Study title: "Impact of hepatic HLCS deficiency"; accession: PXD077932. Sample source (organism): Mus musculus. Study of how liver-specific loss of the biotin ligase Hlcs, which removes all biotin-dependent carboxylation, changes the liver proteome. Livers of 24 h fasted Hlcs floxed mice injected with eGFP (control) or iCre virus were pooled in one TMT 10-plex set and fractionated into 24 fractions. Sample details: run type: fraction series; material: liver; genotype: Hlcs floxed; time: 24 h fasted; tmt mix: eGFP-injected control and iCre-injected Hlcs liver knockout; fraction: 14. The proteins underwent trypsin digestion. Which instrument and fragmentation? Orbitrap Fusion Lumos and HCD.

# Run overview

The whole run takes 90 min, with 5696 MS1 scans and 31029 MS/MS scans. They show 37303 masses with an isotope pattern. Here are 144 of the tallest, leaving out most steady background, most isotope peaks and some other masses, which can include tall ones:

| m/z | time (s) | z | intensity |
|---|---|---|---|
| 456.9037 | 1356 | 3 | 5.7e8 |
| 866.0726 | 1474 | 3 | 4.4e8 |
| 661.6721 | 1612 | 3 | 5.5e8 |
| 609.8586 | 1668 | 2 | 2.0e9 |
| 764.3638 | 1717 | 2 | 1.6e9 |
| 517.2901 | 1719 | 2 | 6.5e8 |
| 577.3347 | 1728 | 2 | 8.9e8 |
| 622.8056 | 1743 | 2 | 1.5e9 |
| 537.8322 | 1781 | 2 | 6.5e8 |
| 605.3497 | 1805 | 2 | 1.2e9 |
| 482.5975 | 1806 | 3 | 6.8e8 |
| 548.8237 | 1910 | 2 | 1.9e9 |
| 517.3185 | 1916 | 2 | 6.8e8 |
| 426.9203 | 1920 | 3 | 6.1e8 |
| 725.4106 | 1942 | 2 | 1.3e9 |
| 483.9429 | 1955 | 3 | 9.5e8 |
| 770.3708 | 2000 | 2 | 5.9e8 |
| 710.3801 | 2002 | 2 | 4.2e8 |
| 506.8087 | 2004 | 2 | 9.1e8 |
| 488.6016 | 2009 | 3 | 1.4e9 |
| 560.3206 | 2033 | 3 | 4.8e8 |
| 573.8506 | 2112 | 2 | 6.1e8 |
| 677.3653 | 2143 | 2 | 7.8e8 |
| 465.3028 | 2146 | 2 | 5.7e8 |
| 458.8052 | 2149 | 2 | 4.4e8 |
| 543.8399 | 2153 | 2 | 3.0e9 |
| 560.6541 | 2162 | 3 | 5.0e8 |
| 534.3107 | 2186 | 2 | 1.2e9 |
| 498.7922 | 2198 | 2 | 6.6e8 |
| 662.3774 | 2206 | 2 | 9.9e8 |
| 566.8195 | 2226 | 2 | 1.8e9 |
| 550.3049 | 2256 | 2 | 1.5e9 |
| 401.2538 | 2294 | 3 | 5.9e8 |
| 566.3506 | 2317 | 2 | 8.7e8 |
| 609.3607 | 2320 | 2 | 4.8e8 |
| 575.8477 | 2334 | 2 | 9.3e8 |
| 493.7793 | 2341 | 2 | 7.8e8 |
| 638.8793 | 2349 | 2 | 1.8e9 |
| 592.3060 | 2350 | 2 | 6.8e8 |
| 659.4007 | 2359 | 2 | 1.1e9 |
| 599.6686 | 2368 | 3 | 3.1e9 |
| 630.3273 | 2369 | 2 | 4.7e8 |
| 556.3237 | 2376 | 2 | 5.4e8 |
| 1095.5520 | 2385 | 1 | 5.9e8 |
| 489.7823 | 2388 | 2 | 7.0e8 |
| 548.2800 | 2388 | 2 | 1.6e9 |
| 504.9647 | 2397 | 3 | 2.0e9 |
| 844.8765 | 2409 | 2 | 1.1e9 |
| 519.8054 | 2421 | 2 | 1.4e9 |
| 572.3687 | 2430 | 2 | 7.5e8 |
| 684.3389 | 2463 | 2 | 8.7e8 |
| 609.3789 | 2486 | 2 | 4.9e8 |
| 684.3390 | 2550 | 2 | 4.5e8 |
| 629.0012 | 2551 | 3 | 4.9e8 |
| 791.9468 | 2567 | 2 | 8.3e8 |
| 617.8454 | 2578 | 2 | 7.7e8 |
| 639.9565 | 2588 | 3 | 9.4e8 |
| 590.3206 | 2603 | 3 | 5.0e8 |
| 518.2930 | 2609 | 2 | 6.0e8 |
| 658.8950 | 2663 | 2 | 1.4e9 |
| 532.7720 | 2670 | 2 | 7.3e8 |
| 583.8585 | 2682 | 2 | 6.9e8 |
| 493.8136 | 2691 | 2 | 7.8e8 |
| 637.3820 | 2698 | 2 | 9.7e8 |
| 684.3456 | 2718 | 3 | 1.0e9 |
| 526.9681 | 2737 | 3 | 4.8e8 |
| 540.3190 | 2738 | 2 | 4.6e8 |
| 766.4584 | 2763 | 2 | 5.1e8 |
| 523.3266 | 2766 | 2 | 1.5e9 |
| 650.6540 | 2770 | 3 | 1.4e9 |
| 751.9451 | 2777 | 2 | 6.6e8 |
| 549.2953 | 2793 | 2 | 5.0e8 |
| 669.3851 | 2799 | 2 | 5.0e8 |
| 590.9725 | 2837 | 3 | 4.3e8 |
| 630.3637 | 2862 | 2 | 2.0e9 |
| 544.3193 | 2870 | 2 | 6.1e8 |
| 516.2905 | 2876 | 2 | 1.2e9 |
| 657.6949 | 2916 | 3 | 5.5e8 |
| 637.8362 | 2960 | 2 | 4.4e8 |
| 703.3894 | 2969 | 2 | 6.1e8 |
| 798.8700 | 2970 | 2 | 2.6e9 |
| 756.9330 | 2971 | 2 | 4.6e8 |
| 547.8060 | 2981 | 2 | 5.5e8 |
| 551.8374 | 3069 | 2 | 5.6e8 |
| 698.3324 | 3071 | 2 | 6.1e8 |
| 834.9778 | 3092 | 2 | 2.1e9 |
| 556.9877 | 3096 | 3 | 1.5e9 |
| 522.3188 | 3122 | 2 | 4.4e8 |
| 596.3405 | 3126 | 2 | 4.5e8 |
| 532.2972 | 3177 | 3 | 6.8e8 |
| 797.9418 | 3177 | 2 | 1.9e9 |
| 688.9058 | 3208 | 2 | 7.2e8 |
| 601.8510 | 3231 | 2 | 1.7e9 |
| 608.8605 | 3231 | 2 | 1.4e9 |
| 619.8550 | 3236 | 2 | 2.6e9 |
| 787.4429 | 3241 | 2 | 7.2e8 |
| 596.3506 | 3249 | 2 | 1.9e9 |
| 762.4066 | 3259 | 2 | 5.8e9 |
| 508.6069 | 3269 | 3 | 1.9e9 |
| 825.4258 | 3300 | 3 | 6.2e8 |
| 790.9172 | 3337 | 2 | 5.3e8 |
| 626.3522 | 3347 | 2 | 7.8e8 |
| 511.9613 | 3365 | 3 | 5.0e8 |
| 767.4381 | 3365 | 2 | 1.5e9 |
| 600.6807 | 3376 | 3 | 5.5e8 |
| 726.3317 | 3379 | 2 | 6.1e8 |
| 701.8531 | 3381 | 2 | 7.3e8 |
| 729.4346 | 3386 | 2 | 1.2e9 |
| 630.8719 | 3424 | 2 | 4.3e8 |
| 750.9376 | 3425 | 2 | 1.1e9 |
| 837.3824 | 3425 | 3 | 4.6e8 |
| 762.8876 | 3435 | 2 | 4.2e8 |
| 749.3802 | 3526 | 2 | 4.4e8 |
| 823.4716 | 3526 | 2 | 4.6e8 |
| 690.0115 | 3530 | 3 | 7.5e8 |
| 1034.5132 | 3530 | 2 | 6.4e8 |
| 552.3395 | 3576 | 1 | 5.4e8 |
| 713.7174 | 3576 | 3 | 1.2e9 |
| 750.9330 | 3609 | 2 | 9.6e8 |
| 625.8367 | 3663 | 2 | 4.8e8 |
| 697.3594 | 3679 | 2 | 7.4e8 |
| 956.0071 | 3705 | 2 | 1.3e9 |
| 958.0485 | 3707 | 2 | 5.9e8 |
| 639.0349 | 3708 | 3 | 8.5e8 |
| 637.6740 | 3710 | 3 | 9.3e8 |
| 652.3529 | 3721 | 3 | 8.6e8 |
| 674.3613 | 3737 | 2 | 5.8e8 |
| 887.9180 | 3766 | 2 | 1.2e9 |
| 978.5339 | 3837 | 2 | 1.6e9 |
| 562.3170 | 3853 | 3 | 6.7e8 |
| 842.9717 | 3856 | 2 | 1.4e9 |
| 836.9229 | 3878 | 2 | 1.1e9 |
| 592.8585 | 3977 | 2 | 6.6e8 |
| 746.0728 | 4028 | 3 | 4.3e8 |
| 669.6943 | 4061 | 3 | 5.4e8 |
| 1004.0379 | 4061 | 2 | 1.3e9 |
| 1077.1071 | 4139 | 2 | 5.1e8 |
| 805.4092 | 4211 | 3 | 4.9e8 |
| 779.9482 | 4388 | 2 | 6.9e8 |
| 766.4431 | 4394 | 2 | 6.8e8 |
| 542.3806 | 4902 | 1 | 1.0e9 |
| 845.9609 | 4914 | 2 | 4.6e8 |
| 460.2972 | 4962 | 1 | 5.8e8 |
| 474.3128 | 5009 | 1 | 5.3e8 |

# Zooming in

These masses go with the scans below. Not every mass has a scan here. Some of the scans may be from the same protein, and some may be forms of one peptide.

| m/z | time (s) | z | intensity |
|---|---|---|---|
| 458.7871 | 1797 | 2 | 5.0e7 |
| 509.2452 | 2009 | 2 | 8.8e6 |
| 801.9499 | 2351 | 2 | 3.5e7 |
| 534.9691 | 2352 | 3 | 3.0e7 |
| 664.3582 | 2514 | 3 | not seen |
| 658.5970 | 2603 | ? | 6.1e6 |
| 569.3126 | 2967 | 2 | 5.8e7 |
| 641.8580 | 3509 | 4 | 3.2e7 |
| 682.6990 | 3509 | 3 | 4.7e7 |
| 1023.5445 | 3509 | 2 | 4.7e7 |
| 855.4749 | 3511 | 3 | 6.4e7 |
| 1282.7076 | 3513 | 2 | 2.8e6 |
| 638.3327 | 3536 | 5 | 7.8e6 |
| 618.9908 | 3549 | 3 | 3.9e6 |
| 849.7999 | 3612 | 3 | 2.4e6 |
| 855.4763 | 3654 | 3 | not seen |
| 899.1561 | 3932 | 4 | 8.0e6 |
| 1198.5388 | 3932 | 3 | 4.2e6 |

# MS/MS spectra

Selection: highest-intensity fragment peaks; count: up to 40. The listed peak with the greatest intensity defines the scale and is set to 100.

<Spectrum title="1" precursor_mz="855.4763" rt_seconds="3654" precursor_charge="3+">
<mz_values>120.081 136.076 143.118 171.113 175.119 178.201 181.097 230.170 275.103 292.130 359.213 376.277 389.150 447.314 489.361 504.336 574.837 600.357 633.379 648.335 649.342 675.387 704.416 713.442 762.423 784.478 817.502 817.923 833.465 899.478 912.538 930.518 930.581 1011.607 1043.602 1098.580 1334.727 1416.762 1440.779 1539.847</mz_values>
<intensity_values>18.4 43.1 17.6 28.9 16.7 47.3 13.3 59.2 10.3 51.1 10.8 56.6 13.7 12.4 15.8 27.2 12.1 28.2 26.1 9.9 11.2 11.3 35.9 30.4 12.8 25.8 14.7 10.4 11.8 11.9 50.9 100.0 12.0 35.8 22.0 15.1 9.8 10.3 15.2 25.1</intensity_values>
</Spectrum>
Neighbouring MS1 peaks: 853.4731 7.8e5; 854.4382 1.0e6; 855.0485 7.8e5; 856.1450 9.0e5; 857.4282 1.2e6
Leading candidate: [TMT6plex]-EIGAIAQVHAENGDLIAEGAK[TMT6plex] 99%
From: Dihydropyrimidinase (Dpys, Q9EQF5)
Interpreted peaks: 143.118 is internal IG-CO; 171.113 is internal IG; 230.170 is tag ion; 359.213 is b1; 376.277 is y1; 447.314 is y2; 504.336 is y3; 574.837 is b9++; 600.357 is b4; 633.379 is y4; 704.416 is y5; 713.442 is b5; 784.478 is b6; 817.502 is y6; 817.923 is b14++; 912.538 is b7; 930.581 is y7; 1011.607 is b8; 1416.762 is y12

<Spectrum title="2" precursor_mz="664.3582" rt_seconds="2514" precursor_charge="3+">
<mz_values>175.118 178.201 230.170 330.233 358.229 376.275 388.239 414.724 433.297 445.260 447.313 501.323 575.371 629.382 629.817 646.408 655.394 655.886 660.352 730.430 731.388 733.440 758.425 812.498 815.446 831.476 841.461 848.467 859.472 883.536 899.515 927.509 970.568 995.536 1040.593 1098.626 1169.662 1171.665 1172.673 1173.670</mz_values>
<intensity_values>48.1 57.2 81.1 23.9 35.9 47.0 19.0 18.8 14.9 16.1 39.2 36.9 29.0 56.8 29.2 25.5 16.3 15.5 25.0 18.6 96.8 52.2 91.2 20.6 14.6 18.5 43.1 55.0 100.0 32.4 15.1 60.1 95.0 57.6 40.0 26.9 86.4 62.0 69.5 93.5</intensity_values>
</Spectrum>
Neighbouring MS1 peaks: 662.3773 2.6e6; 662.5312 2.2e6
Leading candidate: [TMT6plex]-ASLQETHFDSAQAK[TMT6plex] 99%
From: UBX domain-containing protein 7 (Ubxn7, Q6P5G6)
Interpreted peaks: 230.170 is tag ion; 376.275 is y1; 388.239 is b2; 447.313 is y2; 501.323 is b3; 575.371 is y3; 629.382 is b4; 629.817 is b9++; 646.408 is y4; 730.430 is a5; 733.440 is y5; 758.425 is b5; 831.476 is a6; 841.461 is b6-H2O; 848.467 is y6; 859.472 is b6; 995.536 is y7

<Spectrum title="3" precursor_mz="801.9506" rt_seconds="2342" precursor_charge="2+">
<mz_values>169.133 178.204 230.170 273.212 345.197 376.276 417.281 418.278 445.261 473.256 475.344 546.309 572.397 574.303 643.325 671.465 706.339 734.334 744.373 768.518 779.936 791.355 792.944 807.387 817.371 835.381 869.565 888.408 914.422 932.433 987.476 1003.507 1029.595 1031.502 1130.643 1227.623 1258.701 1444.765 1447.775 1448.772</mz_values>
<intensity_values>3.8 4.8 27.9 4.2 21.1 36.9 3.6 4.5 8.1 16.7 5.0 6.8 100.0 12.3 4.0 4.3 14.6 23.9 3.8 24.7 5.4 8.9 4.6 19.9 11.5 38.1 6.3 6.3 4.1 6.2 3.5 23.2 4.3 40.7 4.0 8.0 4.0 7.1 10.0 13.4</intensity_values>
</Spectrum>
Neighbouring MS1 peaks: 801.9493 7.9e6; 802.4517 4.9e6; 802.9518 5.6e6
Leading candidate: [TMT6plex]-DQTC[Carbamidomethyl]TPVPVK[TMT6plex] 99%
From: Dihydropyrimidinase (Dpys, Q9EQF5)
Interpreted peaks: 230.170 is tag ion; 345.197 is b1; 376.276 is y1; 445.261 is a2; 473.256 is b2; 475.344 is y2; 546.309 is a3; 572.397 is y3; 574.303 is b3; 671.465 is y4; 706.339 is a4; 734.334 is b4; 768.518 is y5; 792.944 is p-H2O++; 807.387 is a5; 817.371 is b5-H2O; 835.381 is b5; 869.565 is y6; 914.422 is b6-H2O; 932.433 is b6; 1003.507 is a7; 1029.595 is y7; 1031.502 is b7; 1130.643 is y8; 1227.623 is b9; 1258.701 is y9

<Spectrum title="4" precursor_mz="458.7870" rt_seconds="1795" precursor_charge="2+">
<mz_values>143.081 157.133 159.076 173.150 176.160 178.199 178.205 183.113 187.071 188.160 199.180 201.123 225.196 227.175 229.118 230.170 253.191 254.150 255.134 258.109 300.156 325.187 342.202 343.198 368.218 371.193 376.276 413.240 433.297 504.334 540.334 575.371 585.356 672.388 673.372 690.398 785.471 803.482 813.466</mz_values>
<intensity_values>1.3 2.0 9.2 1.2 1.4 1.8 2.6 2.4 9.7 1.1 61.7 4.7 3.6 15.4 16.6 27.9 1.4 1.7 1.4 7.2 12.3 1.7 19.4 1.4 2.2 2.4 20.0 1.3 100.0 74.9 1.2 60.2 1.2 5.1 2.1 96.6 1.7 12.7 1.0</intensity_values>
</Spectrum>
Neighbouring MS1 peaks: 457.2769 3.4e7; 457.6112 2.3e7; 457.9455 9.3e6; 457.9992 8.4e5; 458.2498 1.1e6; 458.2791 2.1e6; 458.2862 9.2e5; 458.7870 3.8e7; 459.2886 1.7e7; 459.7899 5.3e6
Leading candidate: ILDAAGK[TMT6plex] 99%
From: Dihydropyrimidinase (Dpys, Q9EQF5)
Interpreted peaks: 143.081 is internal AA; 159.076 is internal DA-CO; 187.071 is internal DA; 199.180 is a2; 201.123 is internal LD-CO; 227.175 is b2; 229.118 is internal LD; 230.170 is tag ion; 258.109 is internal DAA; 300.156 is internal LDA; 342.202 is b3; 371.193 is internal LDAA; 376.276 is y1; 413.240 is b4; 433.297 is y2; 504.334 is y3; 575.371 is y4; 672.388 is y5-H2O; 673.372 is y5-NH3; 690.398 is y5; 785.471 is y6-H2O; 803.482 is y6

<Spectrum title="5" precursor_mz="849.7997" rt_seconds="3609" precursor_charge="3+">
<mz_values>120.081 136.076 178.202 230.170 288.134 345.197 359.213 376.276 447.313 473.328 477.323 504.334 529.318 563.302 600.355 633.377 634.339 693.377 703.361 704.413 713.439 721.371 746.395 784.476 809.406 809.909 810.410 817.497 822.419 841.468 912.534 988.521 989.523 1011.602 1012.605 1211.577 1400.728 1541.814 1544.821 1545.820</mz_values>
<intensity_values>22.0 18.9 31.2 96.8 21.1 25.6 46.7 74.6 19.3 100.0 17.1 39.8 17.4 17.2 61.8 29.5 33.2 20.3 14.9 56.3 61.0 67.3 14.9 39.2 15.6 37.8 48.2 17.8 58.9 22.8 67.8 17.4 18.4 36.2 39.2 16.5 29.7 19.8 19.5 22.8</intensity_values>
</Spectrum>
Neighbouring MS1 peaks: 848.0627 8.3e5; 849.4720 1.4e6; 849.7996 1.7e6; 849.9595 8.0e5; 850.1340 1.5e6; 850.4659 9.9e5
Against scan 1, the neutral mass is about 17.03 Da lighter. Recurring here: that scan's b7, b8, y1, y2, y3, y4, y5 and y6. Moved by the same mass, divided by the ion's charge: that scan's b14++ to 809.406.
Leading candidate: [TMT6plex]-EIGAIAQVHAEN[Ammonia-loss]GDLIAEGAK[TMT6plex] 70%
From: Dihydropyrimidinase (Dpys, Q9EQF5), if the peptide is right
Interpreted peaks: 230.170 is tag ion; 359.213 is b1; 376.276 is y1; 447.313 is y2; 504.334 is y3; 529.318 is b3; 600.355 is b4; 633.377 is y4; 704.413 is y5; 713.439 is b5; 784.476 is b6; 809.406 is b14++; 809.909 is y14-NH3++; 810.410 is y14-NH3++ M+1; 817.497 is y6; 912.534 is b7; 1011.602 is b8; 1012.605 is b8 M+1

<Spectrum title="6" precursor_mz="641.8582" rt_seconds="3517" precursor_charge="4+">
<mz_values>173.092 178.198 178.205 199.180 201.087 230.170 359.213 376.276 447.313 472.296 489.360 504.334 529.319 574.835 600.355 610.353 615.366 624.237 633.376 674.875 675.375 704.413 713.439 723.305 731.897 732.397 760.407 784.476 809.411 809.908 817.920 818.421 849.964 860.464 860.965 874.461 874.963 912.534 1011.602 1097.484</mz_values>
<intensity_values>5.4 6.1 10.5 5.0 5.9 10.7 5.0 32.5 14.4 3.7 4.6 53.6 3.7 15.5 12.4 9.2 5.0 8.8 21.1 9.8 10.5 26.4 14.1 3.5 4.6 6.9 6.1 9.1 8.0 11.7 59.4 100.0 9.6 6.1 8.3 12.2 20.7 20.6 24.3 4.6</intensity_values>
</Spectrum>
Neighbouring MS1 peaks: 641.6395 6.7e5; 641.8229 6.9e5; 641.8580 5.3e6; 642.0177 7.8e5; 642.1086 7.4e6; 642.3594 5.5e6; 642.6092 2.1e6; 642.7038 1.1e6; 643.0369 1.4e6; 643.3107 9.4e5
The same neutral mass as scan 1, in a different charge state, but 2 min earlier. Recurring here: scan 1's b8, b9++, b14++, y1, y2, y3, y4 and y5.
Leading candidate: [TMT6plex]-EIGAIAQVHAENGDLIAEGAK[TMT6plex] 99%
From: Dihydropyrimidinase (Dpys, Q9EQF5)
Interpreted peaks: 173.092 is internal AE-CO; 201.087 is internal AE; 230.170 is tag ion; 359.213 is b1; 376.276 is y1; 447.313 is y2; 472.296 is b2; 504.334 is y3; 529.319 is b3; 574.835 is b9++; 600.355 is b4; 610.353 is b10++; 615.366 is y4-H2O; 633.376 is y4; 674.875 is b11++; 675.375 is b11++ M+1; 704.413 is y5; 713.439 is b5; 731.897 is b12++; 732.397 is b12++ M+1; 760.407 is b13++; 784.476 is b6; 809.411 is b14-NH3++; 809.908 is b14-NH3++ M+1; 817.920 is b14++; 818.421 is b14++ M+1; 874.461 is b15++; 874.963 is b15++ M+1; 912.534 is b7; 1011.602 is b8

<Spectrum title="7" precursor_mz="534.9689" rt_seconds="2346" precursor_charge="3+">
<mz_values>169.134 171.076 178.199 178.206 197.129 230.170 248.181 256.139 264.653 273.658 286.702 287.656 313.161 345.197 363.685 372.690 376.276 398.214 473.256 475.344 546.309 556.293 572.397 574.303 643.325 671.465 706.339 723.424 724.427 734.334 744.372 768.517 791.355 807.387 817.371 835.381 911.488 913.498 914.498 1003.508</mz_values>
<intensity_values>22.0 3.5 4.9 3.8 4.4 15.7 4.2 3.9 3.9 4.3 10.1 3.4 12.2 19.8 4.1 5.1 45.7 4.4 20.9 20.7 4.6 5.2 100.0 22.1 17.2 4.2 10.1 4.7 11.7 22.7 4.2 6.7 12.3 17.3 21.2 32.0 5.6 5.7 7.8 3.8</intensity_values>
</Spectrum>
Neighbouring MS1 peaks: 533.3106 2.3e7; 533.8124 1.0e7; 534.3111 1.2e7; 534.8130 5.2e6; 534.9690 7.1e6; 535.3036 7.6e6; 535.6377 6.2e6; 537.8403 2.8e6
Same neutral mass as scan 3, at another charge and at about the same time. Recurring here: that scan's b3, b4, b5, y1, y2, y3, y4 and y5.
Leading candidate: [TMT6plex]-DQTC[Carbamidomethyl]TPVPVK[TMT6plex] 99%
From: Dihydropyrimidinase (Dpys, Q9EQF5)
Interpreted peaks: 169.134 is internal PV-CO; 197.129 is internal PV; 230.170 is tag ion; 286.702 is y3++; 345.197 is b1; 376.276 is y1; 473.256 is b2; 475.344 is y2; 546.309 is a3; 556.293 is b3-H2O; 572.397 is y3; 574.303 is b3; 671.465 is y4; 706.339 is a4; 734.334 is b4; 768.517 is y5; 807.387 is a5; 817.371 is b5-H2O; 835.381 is b5

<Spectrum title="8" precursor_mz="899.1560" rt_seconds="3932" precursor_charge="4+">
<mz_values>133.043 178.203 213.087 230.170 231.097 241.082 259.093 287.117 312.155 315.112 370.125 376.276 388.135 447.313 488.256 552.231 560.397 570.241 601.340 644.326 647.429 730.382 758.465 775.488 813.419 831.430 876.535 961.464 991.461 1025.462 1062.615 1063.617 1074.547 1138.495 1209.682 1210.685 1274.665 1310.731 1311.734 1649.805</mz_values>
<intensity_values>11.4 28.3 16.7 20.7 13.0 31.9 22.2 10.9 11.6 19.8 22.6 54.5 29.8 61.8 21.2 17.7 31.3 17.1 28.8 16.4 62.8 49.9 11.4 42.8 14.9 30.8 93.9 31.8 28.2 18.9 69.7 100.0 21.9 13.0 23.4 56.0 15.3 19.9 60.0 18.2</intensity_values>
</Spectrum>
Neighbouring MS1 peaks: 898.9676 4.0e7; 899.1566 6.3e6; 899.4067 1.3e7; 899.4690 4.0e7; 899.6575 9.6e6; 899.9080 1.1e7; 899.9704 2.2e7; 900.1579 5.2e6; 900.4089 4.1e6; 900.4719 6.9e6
Leading candidate: [TMT6plex]-EELETC[Carbamidomethyl]M[Oxidation]VNQSPGC[Carbamidomethyl]PDYSILSFM[Oxidation]GAFHGR 90%
From: 4-aminobutyrate aminotransferase, mitochondrial (Abat, P61922)
Interpreted peaks: 133.043 is Imm-C(cam); 230.170 is tag ion; 488.256 is b2; 601.340 is b3; 644.326 is y6; 730.382 is b4; 813.419 is b5-H2O; 831.430 is b5; 961.464 is y9-CH4SO; 991.461 is b6; 1025.462 is y9; 1074.547 is y10-CH4SO; 1138.495 is b7; 1274.665 is y12-CH4SO; 1649.805 is y15-CH4SO

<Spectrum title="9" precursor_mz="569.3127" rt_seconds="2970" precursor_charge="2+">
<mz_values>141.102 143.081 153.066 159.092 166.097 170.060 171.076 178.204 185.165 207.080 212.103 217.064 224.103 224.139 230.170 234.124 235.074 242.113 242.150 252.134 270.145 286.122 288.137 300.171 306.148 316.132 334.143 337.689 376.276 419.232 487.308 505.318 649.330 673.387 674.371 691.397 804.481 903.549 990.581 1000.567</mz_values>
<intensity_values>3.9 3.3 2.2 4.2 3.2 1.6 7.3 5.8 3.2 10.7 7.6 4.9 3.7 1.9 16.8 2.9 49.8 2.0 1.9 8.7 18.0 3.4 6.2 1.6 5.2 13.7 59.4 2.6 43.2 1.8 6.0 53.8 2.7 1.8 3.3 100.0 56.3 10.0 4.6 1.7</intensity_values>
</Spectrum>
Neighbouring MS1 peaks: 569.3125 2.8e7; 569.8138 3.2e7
Leading candidate: M[Oxidation]SVIWEK[TMT6plex] 99%
From: Dihydropyrimidinase (Dpys, Q9EQF5)
Interpreted peaks: 159.092 is Imm-W; 171.076 is b2-CH4SO; 207.080 is a2; 217.064 is b2-H2O; 230.170 is tag ion; 235.074 is b2; 270.145 is b3-CH4SO; 300.171 is internal IW; 306.148 is a3; 316.132 is b3-H2O; 334.143 is b3; 376.276 is y1; 487.308 is y2-H2O; 505.318 is y2; 673.387 is y3-H2O; 674.371 is y3-NH3; 691.397 is y3; 804.481 is y4; 903.549 is y5; 990.581 is y6

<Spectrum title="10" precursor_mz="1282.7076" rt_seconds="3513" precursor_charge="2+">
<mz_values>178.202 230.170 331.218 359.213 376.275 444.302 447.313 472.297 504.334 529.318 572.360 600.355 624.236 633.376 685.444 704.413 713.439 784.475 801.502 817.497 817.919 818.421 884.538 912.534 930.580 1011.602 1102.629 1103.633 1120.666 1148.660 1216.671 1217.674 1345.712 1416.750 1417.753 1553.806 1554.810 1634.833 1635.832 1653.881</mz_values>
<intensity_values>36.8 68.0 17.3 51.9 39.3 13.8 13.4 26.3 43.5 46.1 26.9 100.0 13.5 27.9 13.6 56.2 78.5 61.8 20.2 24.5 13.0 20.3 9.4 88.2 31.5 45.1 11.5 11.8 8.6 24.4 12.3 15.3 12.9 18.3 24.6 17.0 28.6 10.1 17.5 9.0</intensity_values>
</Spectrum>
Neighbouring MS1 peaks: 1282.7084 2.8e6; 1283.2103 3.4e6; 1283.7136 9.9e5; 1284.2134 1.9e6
The same neutral mass as scan 6, in a different charge state and at about the same time. Shared peaks include scan 6's b7, b8, b14++, y1, y2, y3, y4 and y5.
Leading candidate: [TMT6plex]-EIGAIAQVHAENGDLIAEGAK[TMT6plex] 99%
From: Dihydropyrimidinase (Dpys, Q9EQF5)
Interpreted peaks: 230.170 is tag ion; 331.218 is a1; 359.213 is b1; 376.275 is y1; 444.302 is a2; 447.313 is y2; 472.297 is b2; 504.334 is y3; 529.318 is b3; 572.360 is a4; 600.355 is b4; 633.376 is y4; 685.444 is a5; 704.413 is y5; 713.439 is b5; 784.475 is b6; 817.497 is y6; 817.919 is b14++; 818.421 is b14++ M+1; 884.538 is a7; 912.534 is b7; 930.580 is y7; 1011.602 is b8; 1102.629 is y9; 1103.633 is y9 M+1; 1120.666 is a9; 1148.660 is b9; 1216.671 is y10; 1217.674 is y10 M+1; 1345.712 is y11; 1416.750 is y12; 1417.753 is y12 M+1; 1553.806 is y13; 1554.810 is y13 M+1; 1634.833 is b14; 1635.832 is b14 M+1

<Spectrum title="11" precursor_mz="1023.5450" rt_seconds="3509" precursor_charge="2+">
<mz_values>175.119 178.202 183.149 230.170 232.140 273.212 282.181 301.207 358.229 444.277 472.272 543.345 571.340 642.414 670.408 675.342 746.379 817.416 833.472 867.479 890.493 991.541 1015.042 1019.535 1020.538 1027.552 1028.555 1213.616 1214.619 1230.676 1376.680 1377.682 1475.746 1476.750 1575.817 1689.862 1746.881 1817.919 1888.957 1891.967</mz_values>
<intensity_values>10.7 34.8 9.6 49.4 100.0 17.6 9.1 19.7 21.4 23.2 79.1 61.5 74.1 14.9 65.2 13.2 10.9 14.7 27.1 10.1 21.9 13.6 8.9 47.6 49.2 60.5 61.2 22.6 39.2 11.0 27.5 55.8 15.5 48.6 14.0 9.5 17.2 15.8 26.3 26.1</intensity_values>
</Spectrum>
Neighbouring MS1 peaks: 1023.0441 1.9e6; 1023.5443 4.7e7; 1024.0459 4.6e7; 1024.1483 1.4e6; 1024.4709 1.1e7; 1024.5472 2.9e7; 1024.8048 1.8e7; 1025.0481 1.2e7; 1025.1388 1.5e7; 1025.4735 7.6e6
Leading candidate: [TMT6plex]-AGNVVYGEPIAAGLGTDGR 99%
From: Dihydropyrimidinase (Dpys, Q9EQF5)
Interpreted peaks: 175.119 is y1; 230.170 is tag ion; 232.140 is y2; 273.212 is a1; 282.181 is internal PIA; 301.207 is b1; 358.229 is b2; 444.277 is a3; 472.272 is b3; 543.345 is a4; 571.340 is b4; 642.414 is a5; 670.408 is b5; 675.342 is y7; 746.379 is y8; 817.416 is y9; 833.472 is b6; 890.493 is b7; 991.541 is a8; 1019.535 is b8; 1020.538 is b8 M+1; 1027.552 is y11; 1028.555 is y11 M+1; 1213.616 is y13; 1376.680 is y14; 1475.746 is y15

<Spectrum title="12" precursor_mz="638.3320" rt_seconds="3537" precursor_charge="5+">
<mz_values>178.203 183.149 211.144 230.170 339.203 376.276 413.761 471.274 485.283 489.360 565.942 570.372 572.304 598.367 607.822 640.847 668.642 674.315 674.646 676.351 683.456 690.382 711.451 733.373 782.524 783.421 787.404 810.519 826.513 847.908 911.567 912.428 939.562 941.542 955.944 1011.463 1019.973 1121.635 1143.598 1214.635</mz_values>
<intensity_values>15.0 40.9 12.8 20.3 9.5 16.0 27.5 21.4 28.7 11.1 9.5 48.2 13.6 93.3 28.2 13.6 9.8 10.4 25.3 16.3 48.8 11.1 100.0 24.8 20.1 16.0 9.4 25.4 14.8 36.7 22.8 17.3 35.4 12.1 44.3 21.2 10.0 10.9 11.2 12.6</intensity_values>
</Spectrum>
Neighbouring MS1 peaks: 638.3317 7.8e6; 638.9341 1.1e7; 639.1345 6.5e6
Leading candidate: RTVAGIIVEPIQSEGGDNHASDDFFRK[TMT6plex] 99%
From: 4-aminobutyrate aminotransferase, mitochondrial (Abat, P61922)
Interpreted peaks: 183.149 is internal PI-CO; 211.144 is internal PI; 230.170 is tag ion; 339.203 is internal PIQ; 376.276 is y1; 413.761 is y4++; 471.274 is y5++; 485.283 is b5; 570.372 is a6; 572.304 is y7++; 598.367 is b6; 607.822 is y8++; 676.351 is y9++; 683.456 is a7; 711.451 is b7; 733.373 is y10++; 782.524 is a8; 810.519 is b8; 826.513 is y4; 847.908 is y13++; 911.567 is a9; 912.428 is y14++; 939.562 is b9; 941.542 is y5; 955.944 is y15++; 1011.463 is y16-NH3++; 1019.973 is y16++; 1143.598 is y7; 1214.635 is y8

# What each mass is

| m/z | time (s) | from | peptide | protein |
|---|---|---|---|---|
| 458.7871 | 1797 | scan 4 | ILDAAGK[TMT6plex] | Dpys |
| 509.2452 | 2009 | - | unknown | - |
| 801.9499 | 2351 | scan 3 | [TMT6plex]-DQTC[Carbamidomethyl]TPVPVK[TMT6plex] | Dpys |
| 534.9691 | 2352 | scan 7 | [TMT6plex]-DQTC[Carbamidomethyl]TPVPVK[TMT6plex] | Dpys |
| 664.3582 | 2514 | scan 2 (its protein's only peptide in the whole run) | [TMT6plex]-ASLQETHFDSAQAK[TMT6plex] | Ubxn7 (rests on one peptide) |
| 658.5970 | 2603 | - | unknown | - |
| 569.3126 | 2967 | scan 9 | M[Oxidation]SVIWEK[TMT6plex] | Dpys |
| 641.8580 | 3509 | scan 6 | [TMT6plex]-EIGAIAQVHAENGDLIAEGAK[TMT6plex] | Dpys |
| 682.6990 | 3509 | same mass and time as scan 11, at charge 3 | [TMT6plex]-AGNVVYGEPIAAGLGTDGR | Dpys |
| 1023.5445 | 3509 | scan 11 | [TMT6plex]-AGNVVYGEPIAAGLGTDGR | Dpys |
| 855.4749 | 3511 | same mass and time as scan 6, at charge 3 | [TMT6plex]-EIGAIAQVHAENGDLIAEGAK[TMT6plex] | Dpys |
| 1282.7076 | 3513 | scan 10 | [TMT6plex]-EIGAIAQVHAENGDLIAEGAK[TMT6plex] | Dpys |
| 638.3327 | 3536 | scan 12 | RTVAGIIVEPIQSEGGDNHASDDFFRK[TMT6plex] | Abat |
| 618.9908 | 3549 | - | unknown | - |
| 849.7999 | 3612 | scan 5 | [TMT6plex]-EIGAIAQVHAEN[Ammonia-loss]GDLIAEGAK[TMT6plex] (uncertain) | Dpys, if the peptide is right |
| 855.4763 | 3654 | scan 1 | [TMT6plex]-EIGAIAQVHAENGDLIAEGAK[TMT6plex] | Dpys |
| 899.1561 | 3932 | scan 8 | [TMT6plex]-EELETC[Carbamidomethyl]M[Oxidation]VNQSPGC[Carbamidomethyl]PDYSILSFM[Oxidation]GAFHGR | Abat |
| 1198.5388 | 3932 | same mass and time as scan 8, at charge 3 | [TMT6plex]-EELETC[Carbamidomethyl]M[Oxidation]VNQSPGC[Carbamidomethyl]PDYSILSFM[Oxidation]GAFHGR | Abat |

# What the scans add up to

- Scans 1, 3, 4, 6, 7, 9, 10 and 11: 5 peptides of Dihydropyrimidinase (Dpys, Q9EQF5). These scans cover residues 51-57, 184-204, 264-282, 356-362 and 480-489 of its 519 residues. Scan 5 may belong here too.
- Scans 8 and 12: 2 peptides of 4-aminobutyrate aminotransferase, mitochondrial (Abat, P61922). These scans cover residues 192-220 and 285-311 of its 500 residues.